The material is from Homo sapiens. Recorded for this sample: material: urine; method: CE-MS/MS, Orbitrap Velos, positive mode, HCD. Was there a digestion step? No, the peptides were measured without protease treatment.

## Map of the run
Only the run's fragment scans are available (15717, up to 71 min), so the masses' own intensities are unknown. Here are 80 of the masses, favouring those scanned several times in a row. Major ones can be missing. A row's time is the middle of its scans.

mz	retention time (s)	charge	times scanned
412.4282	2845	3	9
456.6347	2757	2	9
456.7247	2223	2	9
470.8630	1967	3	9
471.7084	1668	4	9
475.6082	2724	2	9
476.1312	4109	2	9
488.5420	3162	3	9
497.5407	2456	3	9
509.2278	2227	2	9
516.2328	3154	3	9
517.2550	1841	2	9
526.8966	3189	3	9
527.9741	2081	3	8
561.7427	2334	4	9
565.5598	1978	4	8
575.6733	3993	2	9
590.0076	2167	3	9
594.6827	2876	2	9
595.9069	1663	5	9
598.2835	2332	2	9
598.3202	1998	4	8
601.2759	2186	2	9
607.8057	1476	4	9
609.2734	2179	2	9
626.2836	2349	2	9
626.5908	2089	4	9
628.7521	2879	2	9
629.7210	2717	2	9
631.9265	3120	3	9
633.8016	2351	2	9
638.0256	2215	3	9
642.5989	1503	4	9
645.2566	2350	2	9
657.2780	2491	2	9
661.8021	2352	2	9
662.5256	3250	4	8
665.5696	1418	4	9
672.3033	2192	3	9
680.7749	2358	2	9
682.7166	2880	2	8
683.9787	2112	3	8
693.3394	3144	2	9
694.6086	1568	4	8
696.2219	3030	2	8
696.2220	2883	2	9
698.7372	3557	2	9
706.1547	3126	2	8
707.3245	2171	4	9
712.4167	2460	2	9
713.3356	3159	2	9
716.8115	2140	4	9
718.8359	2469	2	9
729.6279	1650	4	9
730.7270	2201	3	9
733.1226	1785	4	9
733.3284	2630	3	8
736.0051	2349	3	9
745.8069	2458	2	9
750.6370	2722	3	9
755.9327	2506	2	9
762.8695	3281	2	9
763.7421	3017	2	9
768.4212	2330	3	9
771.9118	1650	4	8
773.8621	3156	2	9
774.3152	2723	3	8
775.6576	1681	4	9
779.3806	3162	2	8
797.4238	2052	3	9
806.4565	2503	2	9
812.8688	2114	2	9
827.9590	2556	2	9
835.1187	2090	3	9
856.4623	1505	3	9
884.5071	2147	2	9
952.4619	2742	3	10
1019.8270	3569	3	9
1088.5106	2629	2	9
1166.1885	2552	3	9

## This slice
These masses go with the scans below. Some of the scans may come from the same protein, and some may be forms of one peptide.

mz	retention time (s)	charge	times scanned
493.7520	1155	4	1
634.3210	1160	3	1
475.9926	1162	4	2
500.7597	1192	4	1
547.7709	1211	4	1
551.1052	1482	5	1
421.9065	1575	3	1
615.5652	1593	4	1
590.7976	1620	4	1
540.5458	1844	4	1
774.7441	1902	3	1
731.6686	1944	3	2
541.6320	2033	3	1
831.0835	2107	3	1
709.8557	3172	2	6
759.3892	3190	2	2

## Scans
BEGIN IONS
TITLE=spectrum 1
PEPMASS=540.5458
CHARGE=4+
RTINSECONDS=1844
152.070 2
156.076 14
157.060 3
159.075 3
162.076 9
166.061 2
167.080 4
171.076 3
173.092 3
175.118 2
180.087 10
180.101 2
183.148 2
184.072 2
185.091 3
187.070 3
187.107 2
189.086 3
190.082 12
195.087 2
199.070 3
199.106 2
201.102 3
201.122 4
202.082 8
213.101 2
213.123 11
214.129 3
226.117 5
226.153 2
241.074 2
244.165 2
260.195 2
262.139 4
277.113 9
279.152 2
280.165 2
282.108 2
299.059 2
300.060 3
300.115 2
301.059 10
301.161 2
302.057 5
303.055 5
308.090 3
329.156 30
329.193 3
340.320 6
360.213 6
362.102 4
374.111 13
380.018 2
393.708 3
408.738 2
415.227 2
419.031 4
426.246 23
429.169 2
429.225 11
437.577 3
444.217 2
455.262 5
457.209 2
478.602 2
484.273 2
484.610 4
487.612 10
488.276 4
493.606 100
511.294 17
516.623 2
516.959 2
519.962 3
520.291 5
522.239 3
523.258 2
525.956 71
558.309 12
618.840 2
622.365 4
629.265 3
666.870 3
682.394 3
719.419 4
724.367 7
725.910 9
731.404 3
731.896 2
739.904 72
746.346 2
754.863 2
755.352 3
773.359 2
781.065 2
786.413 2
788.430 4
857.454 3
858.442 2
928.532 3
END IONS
Match: DKKREEAPSLRPAPPPISGGG
Conf.: high
Fragment matches: int(PS-H2O) 167.080, int(SGG-H2O) 184.072, int(PS) 185.091, y3 190.082, int(SL) 201.122, int(SGG) 202.082, b2-H2O 226.117, y4 277.113, b6^2+ 393.708, b7^2+ 429.225, b11^3+ 437.577, b13^3+ 493.606, b4-NH3 511.294, b14^3+ 525.956, b15^3+ 558.309, int(PSLRPA) 622.365, b13^2+ 739.904, b6 786.413, b14^2+ 788.430, b7 857.454

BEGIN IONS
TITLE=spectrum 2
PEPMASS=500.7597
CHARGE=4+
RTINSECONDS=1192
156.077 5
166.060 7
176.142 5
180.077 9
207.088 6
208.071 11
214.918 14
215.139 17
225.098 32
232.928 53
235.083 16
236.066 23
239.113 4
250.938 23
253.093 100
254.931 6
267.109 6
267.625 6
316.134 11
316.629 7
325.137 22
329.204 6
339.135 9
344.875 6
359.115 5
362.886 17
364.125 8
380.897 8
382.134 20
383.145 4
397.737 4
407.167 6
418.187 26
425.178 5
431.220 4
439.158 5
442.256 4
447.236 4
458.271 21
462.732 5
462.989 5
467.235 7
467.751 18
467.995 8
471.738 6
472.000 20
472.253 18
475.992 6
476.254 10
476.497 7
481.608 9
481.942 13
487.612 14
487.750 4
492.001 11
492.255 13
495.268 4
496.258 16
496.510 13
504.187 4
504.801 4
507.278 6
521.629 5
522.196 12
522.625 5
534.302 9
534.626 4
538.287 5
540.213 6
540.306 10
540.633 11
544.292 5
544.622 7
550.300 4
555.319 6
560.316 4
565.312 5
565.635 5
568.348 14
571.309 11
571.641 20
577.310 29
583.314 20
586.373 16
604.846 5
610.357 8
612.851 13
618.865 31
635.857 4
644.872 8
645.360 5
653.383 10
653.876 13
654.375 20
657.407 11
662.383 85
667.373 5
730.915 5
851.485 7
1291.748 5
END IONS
Match: DHEGTHSTKRGHAKSRPV
Conf.: very high
Fragment matches: y2 215.139, a2 225.098, b2-H2O 235.083, int(TH) 239.113, b2 253.093, int(HE) 267.109, y6^2+ 329.204, b6^2+ 339.135, b3-H2O 364.125, b3 382.134, y7^2+ 397.737, int(HEGT) 425.178, b4 439.158, y4 458.271, y17^4+ 472.000, y17^4+ isotope 472.253, y13^3+ 487.612, parent-H2O^4+ 496.258, parent-NH3^4+ 496.510, b5-H2O 522.196, b5 540.213, y15^3+ 540.306, y10^2+ 568.348, y16^3+ 583.314, y5 586.373, y11-NH3^2+ 610.357, y11^2+ 618.865, y12-H2O^2+ 653.383, y12-NH3^2+ 653.876, y12-NH3^2+ isotope 654.375, y6 657.407, y12^2+ 662.383, y13^2+ 730.915, y8 851.485

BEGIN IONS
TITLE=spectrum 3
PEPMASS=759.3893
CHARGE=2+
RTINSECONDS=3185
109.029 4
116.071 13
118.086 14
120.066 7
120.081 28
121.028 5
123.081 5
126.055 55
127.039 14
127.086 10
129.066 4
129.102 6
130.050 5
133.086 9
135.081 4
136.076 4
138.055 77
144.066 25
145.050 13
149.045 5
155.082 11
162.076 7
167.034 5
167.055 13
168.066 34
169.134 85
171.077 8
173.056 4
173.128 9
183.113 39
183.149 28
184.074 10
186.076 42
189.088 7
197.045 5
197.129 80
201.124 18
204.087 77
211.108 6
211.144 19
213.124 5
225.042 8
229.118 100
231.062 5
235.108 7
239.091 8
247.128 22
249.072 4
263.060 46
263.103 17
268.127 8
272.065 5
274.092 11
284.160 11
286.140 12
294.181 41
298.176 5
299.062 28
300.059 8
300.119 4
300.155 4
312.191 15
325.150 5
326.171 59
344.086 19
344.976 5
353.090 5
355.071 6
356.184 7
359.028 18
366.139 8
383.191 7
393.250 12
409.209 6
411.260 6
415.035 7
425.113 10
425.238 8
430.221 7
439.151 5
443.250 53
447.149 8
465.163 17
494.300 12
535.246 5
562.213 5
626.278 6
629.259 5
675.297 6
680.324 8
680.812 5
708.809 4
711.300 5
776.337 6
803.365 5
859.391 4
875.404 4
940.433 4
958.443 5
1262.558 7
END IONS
Match: FDSDPITVTVPVEV
Conf.: very high
Fragment matches: y1 118.086, immonium F 120.081, y2-H2O 229.118, a2 235.108, y2 247.128, b2 263.103, y4-H2O 425.238, y4 443.250, b4-H2O 447.149, b4 465.163, b5 562.213, b6 675.297, b7 776.337, b8 875.404, b9-H2O 958.443

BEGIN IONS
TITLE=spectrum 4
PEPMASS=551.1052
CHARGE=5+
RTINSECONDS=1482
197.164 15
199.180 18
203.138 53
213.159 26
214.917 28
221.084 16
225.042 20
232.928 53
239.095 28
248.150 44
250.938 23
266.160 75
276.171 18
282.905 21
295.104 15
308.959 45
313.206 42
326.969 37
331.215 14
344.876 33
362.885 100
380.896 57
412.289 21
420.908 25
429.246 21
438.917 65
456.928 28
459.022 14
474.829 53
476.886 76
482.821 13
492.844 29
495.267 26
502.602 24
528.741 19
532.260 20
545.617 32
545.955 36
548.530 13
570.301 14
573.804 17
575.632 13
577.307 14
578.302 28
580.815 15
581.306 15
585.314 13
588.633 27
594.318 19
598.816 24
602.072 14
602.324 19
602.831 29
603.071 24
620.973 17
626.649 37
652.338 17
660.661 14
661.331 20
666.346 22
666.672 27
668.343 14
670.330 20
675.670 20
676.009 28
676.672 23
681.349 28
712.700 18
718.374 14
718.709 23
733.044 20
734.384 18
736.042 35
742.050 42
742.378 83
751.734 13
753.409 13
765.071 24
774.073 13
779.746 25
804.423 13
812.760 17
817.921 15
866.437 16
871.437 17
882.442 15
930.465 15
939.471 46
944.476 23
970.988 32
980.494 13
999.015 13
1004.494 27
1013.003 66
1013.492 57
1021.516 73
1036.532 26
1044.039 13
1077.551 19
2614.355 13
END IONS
Match: HKSEVAHRFKDLGEENFKALVLIA
Conf.: very high
Fragment matches: y2 203.138, b2-H2O 248.150, b2 266.160, int(KALV) 412.289, b13^3+ 502.602, b14^3+ 545.617, b14^3+ isotope 545.955, b5 581.306, b15^3+ 588.633, b10-NH3^2+ 602.324, b16^3+ 626.649, b6 652.338, b11^2+ 668.343, b17^3+ 675.670, b17^3+ isotope 676.009, b18^3+ 718.374, b18^3+ isotope 718.709, b19^3+ 742.050, b19^3+ isotope 742.378, b13^2+ 753.409, b20^3+ 779.746, b21^3+ 812.760, b14^2+ 817.921, b15^2+ 882.442, b16-H2O^2+ 930.465, b16^2+ 939.471, b17-NH3^2+ 1004.494, b17^2+ 1013.003

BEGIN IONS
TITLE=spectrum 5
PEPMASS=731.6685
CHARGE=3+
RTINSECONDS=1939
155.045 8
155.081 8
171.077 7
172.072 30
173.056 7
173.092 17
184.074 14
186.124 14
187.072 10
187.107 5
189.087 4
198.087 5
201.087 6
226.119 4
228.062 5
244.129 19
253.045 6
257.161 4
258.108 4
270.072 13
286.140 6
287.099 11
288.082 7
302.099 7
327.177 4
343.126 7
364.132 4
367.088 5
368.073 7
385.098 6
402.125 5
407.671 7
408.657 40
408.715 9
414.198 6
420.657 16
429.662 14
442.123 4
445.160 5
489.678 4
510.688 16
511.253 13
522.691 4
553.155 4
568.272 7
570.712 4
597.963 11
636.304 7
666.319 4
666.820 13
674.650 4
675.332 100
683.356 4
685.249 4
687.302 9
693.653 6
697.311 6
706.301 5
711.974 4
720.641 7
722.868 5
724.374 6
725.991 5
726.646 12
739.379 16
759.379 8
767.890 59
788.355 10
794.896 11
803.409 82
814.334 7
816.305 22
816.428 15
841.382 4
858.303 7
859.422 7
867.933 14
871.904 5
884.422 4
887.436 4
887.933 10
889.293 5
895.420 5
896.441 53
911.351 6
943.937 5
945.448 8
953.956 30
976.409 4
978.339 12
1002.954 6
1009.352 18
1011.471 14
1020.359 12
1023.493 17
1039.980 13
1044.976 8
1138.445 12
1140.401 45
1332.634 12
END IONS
Match: none found

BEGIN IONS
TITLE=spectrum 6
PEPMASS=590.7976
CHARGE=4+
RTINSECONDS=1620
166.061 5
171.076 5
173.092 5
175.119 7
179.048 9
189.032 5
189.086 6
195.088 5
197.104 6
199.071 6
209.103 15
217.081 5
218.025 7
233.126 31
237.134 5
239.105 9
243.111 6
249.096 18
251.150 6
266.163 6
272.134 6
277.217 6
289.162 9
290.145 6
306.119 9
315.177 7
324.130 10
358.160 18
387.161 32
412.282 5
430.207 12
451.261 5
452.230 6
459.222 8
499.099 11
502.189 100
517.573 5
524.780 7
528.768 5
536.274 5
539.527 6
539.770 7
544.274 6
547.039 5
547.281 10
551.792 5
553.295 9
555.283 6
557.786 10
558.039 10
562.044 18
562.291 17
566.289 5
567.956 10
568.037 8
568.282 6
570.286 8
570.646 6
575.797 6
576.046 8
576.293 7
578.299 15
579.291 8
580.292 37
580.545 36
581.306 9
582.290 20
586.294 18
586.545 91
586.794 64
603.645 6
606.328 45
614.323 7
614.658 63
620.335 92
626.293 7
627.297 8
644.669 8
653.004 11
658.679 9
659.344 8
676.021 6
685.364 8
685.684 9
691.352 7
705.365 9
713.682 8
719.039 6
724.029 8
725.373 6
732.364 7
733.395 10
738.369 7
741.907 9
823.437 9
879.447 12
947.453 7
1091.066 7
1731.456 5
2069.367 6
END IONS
Match: DRDDGRYPPRPRPRPPAGGGGGG
Conf.: high
Fragment matches: b6^3+ 239.105, int(AGGG) 243.111, b2 272.134, b6^2+ 358.160, b3 387.161, b4 502.189, y22^4+ 562.044, y22^4+ isotope 562.291, parent-H2O^4+ 586.294, parent-NH3^4+ 586.545, parent-NH3^4+ isotope 586.794, y19^3+ 620.335, y9 626.293, y20^3+ 658.679, b19^3+ 705.365, b12-H2O^2+ 732.364, y16-NH3^2+ 733.395, y16^2+ 741.907, y17^2+ 823.437, y11 879.447

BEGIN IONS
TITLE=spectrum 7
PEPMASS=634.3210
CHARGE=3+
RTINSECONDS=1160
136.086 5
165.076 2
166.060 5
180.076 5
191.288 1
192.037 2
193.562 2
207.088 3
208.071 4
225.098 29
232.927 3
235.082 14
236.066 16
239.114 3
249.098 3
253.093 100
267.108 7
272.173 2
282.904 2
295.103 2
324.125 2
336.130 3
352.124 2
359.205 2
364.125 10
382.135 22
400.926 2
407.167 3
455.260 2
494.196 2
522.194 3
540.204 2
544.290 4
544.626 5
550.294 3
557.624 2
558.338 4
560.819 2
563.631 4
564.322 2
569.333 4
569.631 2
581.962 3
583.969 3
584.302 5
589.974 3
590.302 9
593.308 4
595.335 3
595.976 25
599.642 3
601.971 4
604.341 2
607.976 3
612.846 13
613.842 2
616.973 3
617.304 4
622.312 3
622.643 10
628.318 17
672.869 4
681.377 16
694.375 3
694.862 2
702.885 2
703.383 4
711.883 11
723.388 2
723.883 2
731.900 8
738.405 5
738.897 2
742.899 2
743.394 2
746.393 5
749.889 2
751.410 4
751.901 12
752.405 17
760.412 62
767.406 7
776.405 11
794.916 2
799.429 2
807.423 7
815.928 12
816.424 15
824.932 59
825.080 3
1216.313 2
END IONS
Relative to scan 2, this peptide measures about 99.07 Da lighter. Recurring here: that scan's b2, b3 and b5. Shifted by that mass, divided by the ion's charge: scan 2's y4 to 359.205 (y3 here), y6 to 558.338 (y5 here), y11^2+ to 569.333 (y10^2+ here), y12^2+ to 612.846 (y11^2+ here), y13^2+ to 681.377 (y12^2+ here).
Match: DHEGTHSTKRGHAKSRP
Conf.: very high
Fragment matches: a2 225.098, b2-H2O 235.082, int(TH) 239.114, int(HE-H2O) 249.098, b2 253.093, int(HE) 267.108, y2 272.173, y3 359.205, b3-H2O 364.125, b3 382.135, b5-H2O 522.194, b5 540.204, y15^3+ 550.294, y5 558.338, y10-NH3^2+ 560.819, y10^2+ 569.333, y16^3+ 595.976, y11-NH3^2+ 604.341, y11^2+ 612.846, parent-H2O^3+ 628.318, y12-NH3^2+ 672.869, y12^2+ 681.377, y13-NH3^2+ 723.388, y13^2+ 731.900, y14-H2O^2+ 751.410, y14-NH3^2+ 751.901, y14-NH3^2+ isotope 752.405, y14^2+ 760.412, y15-H2O^2+ 815.928, y15-NH3^2+ 816.424, y15^2+ 824.932

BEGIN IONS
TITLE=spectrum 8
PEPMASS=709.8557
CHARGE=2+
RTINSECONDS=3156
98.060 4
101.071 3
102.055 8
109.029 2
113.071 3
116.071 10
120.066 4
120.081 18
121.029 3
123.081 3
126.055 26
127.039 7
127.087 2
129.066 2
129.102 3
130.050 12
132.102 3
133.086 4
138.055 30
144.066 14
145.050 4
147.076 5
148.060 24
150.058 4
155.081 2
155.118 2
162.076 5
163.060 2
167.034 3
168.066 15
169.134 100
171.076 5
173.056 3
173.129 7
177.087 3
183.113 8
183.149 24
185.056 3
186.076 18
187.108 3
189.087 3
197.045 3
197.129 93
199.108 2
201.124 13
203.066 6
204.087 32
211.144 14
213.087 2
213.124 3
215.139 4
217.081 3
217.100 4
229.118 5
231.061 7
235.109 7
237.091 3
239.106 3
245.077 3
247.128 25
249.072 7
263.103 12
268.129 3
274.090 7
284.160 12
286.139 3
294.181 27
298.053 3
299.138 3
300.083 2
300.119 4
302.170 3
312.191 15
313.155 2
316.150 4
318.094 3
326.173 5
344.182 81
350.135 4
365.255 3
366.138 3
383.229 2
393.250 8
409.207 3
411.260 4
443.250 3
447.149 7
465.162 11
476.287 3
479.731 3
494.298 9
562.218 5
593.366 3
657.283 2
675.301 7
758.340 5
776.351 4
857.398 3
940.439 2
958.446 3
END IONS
Against scan 3, this peptide measures about 99.07 Da lighter. Recurring here: scan 3's b2, b4, b5, b6 and b7. Moved by the same mass: scan 3's y2 to 148.060 (y1 here), y4 to 344.182 (y3 here).
Match: FDSDPITVTVPVE
Conf.: very high
Fragment matches: immonium E 102.055, immonium F 120.081, y1-H2O 130.050, y1 148.060, y2-H2O 229.118, a2 235.109, y2 247.128, b2 263.103, int(TVT-H2O) 284.160, int(PIT-H2O) 294.181, int(DSD-H2O) 300.083, int(SDP) 300.119, int(TVT) 302.170, int(PIT) 312.191, int(DSD) 318.094, y3-H2O 326.173, y3 344.182, b3 350.135, int(PITV) 411.260, y4 443.250, b4-H2O 447.149, b4 465.162, b5 562.218, b6-H2O 657.283, b6 675.301, b7-H2O 758.340, b7 776.351, b8-H2O 857.398, b9-H2O 958.446

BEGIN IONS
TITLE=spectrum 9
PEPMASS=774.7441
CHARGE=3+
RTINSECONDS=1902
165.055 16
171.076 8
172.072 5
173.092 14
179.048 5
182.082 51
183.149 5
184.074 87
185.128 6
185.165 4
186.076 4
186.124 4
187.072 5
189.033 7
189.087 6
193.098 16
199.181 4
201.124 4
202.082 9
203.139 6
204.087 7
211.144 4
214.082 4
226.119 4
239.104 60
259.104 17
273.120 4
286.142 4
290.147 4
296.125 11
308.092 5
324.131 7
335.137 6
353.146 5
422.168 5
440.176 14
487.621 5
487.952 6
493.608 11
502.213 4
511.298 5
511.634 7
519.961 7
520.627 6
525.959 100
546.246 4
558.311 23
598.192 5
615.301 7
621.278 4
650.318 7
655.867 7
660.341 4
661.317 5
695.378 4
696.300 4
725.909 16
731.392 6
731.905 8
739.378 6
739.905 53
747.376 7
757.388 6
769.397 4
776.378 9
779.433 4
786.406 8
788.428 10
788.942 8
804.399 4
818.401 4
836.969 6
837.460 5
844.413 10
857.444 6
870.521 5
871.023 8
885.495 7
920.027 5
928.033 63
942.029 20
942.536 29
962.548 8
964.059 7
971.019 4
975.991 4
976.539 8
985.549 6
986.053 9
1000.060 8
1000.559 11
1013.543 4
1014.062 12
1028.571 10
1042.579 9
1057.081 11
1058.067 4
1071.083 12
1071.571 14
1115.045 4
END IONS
Relative to scan 1, this peptide measures about 163.06 Da heavier. The peaks in common include that scan's b6, b7, b13^2+ and b14^2+. Shifted by that mass: scan 1's y3 to 353.146 (y4 here), y4 to 440.176 (y5 here).
Match: DKKREEAPSLRPAPPPISGGGY
Conf.: very high
Fragment matches: int(GGG) 172.072, y1 182.082, int(SGG-H2O) 184.074, int(SGG) 202.082, b2-H2O 226.119, y2 239.104, int(SGGG) 259.104, y3 296.125, y4-H2O 335.137, y4 353.146, y5-H2O 422.168, y5 440.176, b4-NH3 511.298, y7 650.318, b11^2+ 655.867, b12-H2O^2+ 695.378, b13-NH3^2+ 731.392, b13^2+ 739.905, y8 747.376, b6-NH3 769.397, b14-H2O^2+ 779.433, b6 786.406, b14^2+ 788.428, b15^2+ 836.969, y9 844.413, b7 857.444, b16^2+ 885.495, b17^2+ 942.029, b17^2+ isotope 942.536, y19^2+ 975.991, b18-H2O^2+ 976.539, b18^2+ 985.549, b18^2+ isotope 986.053, b19^2+ 1014.062, b20^2+ 1042.579, b21^2+ 1071.083

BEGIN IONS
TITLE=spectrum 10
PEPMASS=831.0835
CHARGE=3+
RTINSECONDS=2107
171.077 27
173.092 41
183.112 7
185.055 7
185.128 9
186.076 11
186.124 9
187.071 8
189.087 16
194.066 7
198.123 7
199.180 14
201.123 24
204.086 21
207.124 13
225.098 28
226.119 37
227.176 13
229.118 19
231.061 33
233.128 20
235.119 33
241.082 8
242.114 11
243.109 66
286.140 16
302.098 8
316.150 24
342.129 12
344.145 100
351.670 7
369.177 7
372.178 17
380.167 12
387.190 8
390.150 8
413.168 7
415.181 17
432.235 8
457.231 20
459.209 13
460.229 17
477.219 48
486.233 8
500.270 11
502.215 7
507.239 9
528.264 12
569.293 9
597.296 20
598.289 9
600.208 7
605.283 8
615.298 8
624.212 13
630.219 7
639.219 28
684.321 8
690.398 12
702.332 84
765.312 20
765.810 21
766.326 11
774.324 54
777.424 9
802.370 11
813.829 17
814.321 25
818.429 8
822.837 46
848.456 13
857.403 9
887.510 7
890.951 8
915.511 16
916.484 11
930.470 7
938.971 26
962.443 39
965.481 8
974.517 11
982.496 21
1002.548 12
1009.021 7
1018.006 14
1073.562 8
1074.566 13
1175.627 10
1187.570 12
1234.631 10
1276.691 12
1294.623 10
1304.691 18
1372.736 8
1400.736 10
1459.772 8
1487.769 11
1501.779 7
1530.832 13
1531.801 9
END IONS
Match: DDILASPPRLPEPQPYPGAPHHS
Conf.: very high
Fragment matches: y2-H2O 225.098, int(PGA) 226.119, b2 231.061, y2 243.109, a3 316.150, b3 344.145, y7^2+ 351.670, int(PHH) 372.178, y3 380.167, b4 457.231, y4-H2O 459.209, int(PGAPH) 460.229, y4 477.219, int(PQPY) 486.233, a5 500.270, b5 528.264, b6-H2O 597.296, y6 605.283, b6 615.298, y7-H2O 684.321, int(PPRLPE) 690.398, y7 702.332, y17-NH3^2+ 930.470, y17^2+ 938.971, y9 962.443, y18^2+ 982.496, y19-H2O^2+ 1009.021, y19^2+ 1018.006, y20^2+ 1074.566, b11 1175.627, y11 1187.570, a12 1276.691, b12 1304.691

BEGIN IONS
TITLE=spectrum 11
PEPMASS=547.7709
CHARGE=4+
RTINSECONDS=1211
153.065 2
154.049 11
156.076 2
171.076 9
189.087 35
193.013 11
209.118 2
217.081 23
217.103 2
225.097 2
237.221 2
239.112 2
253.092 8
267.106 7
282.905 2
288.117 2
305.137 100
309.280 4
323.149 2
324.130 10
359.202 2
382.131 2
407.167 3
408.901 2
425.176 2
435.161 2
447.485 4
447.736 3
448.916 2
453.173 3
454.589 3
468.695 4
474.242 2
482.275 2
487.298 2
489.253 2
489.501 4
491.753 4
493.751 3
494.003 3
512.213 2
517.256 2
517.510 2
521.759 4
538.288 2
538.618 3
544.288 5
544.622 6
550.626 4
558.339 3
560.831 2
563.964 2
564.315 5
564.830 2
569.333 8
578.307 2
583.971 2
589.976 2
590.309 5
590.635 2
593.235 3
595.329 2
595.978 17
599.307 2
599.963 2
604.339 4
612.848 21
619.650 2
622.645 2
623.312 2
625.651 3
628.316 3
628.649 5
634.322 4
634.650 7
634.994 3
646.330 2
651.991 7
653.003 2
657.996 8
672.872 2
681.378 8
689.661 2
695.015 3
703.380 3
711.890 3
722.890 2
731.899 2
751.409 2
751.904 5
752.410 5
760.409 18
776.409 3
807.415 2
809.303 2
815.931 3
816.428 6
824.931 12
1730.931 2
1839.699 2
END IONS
Relative to scan 7, the neutral mass is about 287.11 Da heavier. The peaks in common include that scan's y5, y10^2+, y11^2+, y12^2+, y13^2+, y14^2+, y15^2+ and y16^3+.
Match: SEADHEGTHSTKRGHAKSRP
Conf.: very high
Fragment matches: a2 189.087, b2 217.081, b3 288.117, int(ADH) 324.130, y3 359.202, y11^3+ 408.901, int(HEGT) 425.176, int(EADH) 453.173, y12^3+ 454.589, y4 487.298, y18^4+ 493.751, y18^4+ isotope 494.003, y5 558.339, y10^2+ 569.333, y16^3+ 595.978, y11-NH3^2+ 604.339, y11^2+ 612.848, y17^3+ 634.322, y17^3+ isotope 634.650, y18^3+ 657.996, y12-NH3^2+ 672.872, y12^2+ 681.378, y13-H2O^2+ 722.890, y13^2+ 731.899, y14-H2O^2+ 751.409, y14-NH3^2+ 751.904, y7 752.410, y14^2+ 760.409, b8-H2O 809.303, y15-H2O^2+ 815.931, y15-NH3^2+ 816.428, y15^2+ 824.931

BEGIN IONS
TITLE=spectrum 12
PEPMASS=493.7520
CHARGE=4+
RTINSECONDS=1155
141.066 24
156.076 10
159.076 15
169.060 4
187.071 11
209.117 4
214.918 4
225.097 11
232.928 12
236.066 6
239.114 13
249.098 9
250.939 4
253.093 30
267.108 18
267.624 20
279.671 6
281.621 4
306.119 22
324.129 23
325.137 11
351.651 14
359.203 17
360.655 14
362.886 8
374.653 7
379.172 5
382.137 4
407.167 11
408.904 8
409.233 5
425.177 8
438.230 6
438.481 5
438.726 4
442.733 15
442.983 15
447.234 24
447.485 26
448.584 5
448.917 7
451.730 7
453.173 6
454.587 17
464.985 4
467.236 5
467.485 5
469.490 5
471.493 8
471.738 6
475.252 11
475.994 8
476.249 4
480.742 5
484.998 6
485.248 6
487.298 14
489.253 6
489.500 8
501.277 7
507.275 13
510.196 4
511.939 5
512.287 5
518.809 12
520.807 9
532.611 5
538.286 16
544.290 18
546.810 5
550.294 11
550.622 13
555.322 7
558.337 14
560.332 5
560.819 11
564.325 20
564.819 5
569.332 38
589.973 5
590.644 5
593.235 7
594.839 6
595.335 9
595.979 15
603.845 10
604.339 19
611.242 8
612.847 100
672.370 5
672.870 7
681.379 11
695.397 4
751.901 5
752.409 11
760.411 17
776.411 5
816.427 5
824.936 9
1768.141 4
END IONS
Against scan 7, the neutral mass is about 71.04 Da heavier. Recurring here: that scan's y5, y10^2+, y11^2+, y12^2+, y14^2+, y15^2+, y15^3+ and y16^3+. Moved by the same mass: that scan's b2 to 324.129 (b3 here), b3 to 453.173 (b4 here), b5 to 611.242 (b6 here).
Match: ADHEGTHSTKRGHAKSRP
Conf.: very high
Fragment matches: a2 159.076, b2-H2O 169.060, b2 187.071, int(HS) 225.097, int(TH) 239.114, int(HE-H2O) 249.098, int(DH) 253.093, int(HE) 267.108, y5^2+ 279.671, b3 324.129, y3 359.203, b7^2+ 374.653, int(DHE) 382.137, y11^3+ 408.904, a4 425.177, y16^4+ 447.234, y16^4+ isotope 447.485, b4 453.173, y12^3+ 454.587, y17^4+ 475.994, y17^4+ isotope 476.249, y4 487.298, parent-H2O^4+ 489.253, parent-NH3^4+ 489.500, y14^3+ 507.275, b5 510.196, y9^2+ 518.809, y15^3+ 550.294, y5 558.337, y10-H2O^2+ 560.332, y10-NH3^2+ 560.819, y10^2+ 569.332, b6-H2O 593.235, y16^3+ 595.979, y11-H2O^2+ 603.845, y11-NH3^2+ 604.339, b6 611.242, y11^2+ 612.847, y12-H2O^2+ 672.370, y12-NH3^2+ 672.870, y12^2+ 681.379, y6 695.397, y14-NH3^2+ 751.901, y7 752.409, y14^2+ 760.411, y15-NH3^2+ 816.427, y15^2+ 824.936

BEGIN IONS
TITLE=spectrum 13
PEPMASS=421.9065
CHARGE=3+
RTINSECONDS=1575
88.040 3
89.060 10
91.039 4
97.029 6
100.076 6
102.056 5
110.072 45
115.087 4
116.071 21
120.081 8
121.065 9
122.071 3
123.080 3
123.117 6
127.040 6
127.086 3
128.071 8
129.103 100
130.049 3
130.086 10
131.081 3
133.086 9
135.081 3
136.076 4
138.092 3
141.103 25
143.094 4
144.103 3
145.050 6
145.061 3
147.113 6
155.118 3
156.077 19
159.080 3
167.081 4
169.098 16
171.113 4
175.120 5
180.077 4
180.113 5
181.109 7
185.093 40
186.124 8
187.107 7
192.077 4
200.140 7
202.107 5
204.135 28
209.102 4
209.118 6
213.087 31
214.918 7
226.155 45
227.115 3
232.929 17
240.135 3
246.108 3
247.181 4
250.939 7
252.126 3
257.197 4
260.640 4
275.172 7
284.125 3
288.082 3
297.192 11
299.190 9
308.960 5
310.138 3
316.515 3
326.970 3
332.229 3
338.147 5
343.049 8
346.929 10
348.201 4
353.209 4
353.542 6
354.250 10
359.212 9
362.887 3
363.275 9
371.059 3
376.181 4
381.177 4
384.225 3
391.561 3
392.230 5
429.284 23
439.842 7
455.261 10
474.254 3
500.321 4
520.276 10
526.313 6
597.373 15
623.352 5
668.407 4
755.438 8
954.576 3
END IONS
Match: PDPAKSAPAPKKG
Conf.: very high
Fragment matches: immonium D 88.040, a2 185.093, y2-H2O 186.124, y2-NH3 187.107, y2 204.135, b2 213.087, int(APA) 240.135, int(DPA) 284.125, int(PAK) 297.192, y6^2+ 299.190, b3 310.138, y3 332.229, int(PKK) 354.250, b4 381.177, int(PAKS) 384.225, y4 429.284, int(PAKSA) 455.261, y5 500.321, y11^2+ 526.313, y6 597.373, y7 668.407, y8 755.438, y10 954.576

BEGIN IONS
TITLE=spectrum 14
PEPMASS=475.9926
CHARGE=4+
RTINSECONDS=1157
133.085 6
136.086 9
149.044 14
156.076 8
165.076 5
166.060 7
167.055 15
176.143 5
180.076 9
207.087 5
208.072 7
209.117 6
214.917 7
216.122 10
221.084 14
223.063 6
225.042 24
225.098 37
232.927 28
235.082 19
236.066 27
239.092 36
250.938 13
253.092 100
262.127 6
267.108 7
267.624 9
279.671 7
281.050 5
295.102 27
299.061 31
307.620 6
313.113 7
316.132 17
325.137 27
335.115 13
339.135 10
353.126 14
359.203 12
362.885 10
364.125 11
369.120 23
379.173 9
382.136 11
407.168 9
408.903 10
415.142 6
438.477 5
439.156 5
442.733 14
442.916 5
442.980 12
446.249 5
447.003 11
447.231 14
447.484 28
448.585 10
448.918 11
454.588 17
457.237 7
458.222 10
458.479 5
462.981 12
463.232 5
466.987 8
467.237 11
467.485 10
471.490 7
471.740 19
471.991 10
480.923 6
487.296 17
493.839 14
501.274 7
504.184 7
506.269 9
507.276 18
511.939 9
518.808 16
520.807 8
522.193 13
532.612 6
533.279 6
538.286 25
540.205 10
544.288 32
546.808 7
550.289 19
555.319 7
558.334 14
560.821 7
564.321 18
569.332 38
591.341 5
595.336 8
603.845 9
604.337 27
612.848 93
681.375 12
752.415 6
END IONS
The same neutral mass as scan 7, at another charge and at about the same time. The peaks in common include that scan's b3, b5, y3, y5, y10^2+, y11^2+, y12^2+ and y15^3+.
Match: DHEGTHSTKRGHAKSRP
Conf.: very high
Fragment matches: a2 225.098, b2-H2O 235.082, b2 253.092, y5^2+ 279.671, b6^2+ 339.135, y3 359.203, b3-H2O 364.125, b3 382.136, y11^3+ 408.903, b4 439.156, y8-NH3^2+ 446.249, y16^4+ 447.231, y16^4+ isotope 447.484, y12^3+ 454.588, parent-H2O^4+ 471.490, parent-NH3^4+ 471.740, parent-NH3^4+ isotope 471.991, y4 487.296, y14^3+ 507.276, y9^2+ 518.808, b5-H2O 522.193, b5 540.205, y15^3+ 550.289, y5 558.334, y10-NH3^2+ 560.821, y10^2+ 569.332, y11-H2O^2+ 603.845, y11-NH3^2+ 604.337, y11^2+ 612.848, y12^2+ 681.375, y7 752.415

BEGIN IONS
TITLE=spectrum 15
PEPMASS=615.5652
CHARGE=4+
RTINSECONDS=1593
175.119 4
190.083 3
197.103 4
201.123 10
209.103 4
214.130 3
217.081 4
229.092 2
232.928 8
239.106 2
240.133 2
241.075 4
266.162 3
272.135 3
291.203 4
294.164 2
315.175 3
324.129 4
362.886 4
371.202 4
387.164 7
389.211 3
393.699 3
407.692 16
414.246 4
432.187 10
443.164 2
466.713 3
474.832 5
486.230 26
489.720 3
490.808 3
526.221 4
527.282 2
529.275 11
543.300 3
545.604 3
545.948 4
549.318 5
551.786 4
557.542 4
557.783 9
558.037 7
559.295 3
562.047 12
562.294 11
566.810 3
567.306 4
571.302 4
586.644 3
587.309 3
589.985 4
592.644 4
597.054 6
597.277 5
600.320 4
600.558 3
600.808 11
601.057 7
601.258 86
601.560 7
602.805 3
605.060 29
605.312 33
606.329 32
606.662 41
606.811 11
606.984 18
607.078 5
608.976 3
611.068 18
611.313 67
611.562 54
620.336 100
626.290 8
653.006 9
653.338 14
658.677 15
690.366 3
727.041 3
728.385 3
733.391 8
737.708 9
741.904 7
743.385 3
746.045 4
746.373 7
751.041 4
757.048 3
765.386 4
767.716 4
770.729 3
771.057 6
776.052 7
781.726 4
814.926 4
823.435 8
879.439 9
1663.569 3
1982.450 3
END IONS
Compared with scan 6, the neutral mass is about 99.07 Da heavier. Shared peaks include scan 6's y9, y11, y16^2+, y17^2+, y19^3+ and y20^3+. Moved by the same mass, divided by the ion's charge: that scan's b2 to 371.202 (b3 here), b3 to 486.230 (b4 here), b4 to 601.258 (b5 here), b6^2+ to 407.692 (b7^2+ here), b6^3+ to 272.135 (b7^3+ here).
Match: VDRDDGRYPPRPRPRPPAGGGGGG
Conf.: high
Fragment matches: y3 190.083, int(GR) 214.130, y4-H2O 229.092, b7^3+ 272.135, b3 371.202, int(DRD) 387.164, b7^2+ 407.692, y7 432.187, b4 486.230, y13^2+ 566.810, b5 601.258, parent-H2O^4+ 611.068, parent-NH3^4+ 611.313, parent-NH3^4+ isotope 611.562, y19^3+ 620.336, y9 626.290, y20^3+ 658.677, y16-NH3^2+ 733.391, y16^2+ 741.904, y17-NH3^2+ 814.926, y17^2+ 823.435, y11 879.439

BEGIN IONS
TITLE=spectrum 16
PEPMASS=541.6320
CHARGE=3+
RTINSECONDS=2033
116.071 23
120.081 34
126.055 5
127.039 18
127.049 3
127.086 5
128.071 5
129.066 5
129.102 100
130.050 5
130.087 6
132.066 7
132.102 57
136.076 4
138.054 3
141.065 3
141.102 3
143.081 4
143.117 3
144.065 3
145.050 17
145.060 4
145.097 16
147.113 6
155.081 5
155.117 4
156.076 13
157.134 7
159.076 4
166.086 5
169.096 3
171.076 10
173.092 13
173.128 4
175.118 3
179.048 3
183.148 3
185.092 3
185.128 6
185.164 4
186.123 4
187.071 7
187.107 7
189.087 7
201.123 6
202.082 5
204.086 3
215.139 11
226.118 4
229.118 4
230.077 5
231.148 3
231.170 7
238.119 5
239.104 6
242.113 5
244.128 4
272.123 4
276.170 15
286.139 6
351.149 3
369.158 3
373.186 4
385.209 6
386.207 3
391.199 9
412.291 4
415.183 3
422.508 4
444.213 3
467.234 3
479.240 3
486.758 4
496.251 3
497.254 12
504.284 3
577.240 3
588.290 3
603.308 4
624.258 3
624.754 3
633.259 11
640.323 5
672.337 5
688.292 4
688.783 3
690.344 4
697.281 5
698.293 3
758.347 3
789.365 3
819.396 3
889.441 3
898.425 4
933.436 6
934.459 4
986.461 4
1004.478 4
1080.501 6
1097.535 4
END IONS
Match: FKDLGEENFKALVL
Conf.: very high
Fragment matches: immonium F 120.081, y1 132.102, y2 231.170, b4-NH3^2+ 244.128, b2 276.170, int(DLG) 286.139, b3-H2O 373.186, b3 391.199, int(KALV) 412.291, int(DLGE) 415.183, b4 504.284, b11^2+ 640.323, b6-H2O 672.337, b6 690.344, b7 819.396, b8 933.436, b9 1080.501

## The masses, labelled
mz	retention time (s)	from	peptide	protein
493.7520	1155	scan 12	ADHEGTHSTKRGHAKSRP	FGA
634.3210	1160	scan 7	DHEGTHSTKRGHAKSRP	FGA
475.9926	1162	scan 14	DHEGTHSTKRGHAKSRP	FGA
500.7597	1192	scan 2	DHEGTHSTKRGHAKSRPV	FGA
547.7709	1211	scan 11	SEADHEGTHSTKRGHAKSRP	FGA
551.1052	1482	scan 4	HKSEVAHRFKDLGEENFKALVLIA	ALB
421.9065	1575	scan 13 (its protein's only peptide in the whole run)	PDPAKSAPAPKKG	H2BC9 (or a close relative) (rests on one peptide)
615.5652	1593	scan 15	VDRDDGRYPPRPRPRPPAGGGGGG	XG
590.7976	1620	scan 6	DRDDGRYPPRPRPRPPAGGGGGG	XG
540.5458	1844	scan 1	DKKREEAPSLRPAPPPISGGG	FGB
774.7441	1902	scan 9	DKKREEAPSLRPAPPPISGGGY	FGB
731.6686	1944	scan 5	not assigned	-
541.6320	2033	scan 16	FKDLGEENFKALVL	ALB
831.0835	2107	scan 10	DDILASPPRLPEPQPYPGAPHHS	COL18A1
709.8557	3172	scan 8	FDSDPITVTVPVE	CLU
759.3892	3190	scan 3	FDSDPITVTVPVEV	CLU

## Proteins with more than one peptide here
- Scans 1 and 9: 2 peptides of Fibrinogen beta chain (FGB, P02675). These scans cover residues 50-71 of its 491 residues.
- Scans 2, 7, 11, 12 and 14: 4 peptides of Fibrinogen alpha chain (FGA, P02671). These scans cover residues 609-629 of its 866 residues.
- Scans 3 and 8: 2 peptides of Clusterin (CLU, P10909). These scans cover residues 410-423 of its 449 residues.
- Scans 4 and 16: 2 peptides of Albumin (ALB, P02768). These scans cover residues 27-50 of its 609 residues.
- Scans 6 and 15: 2 peptides of Glycoprotein Xg (XG, P55808). These scans cover residues 90-113 of its 180 residues.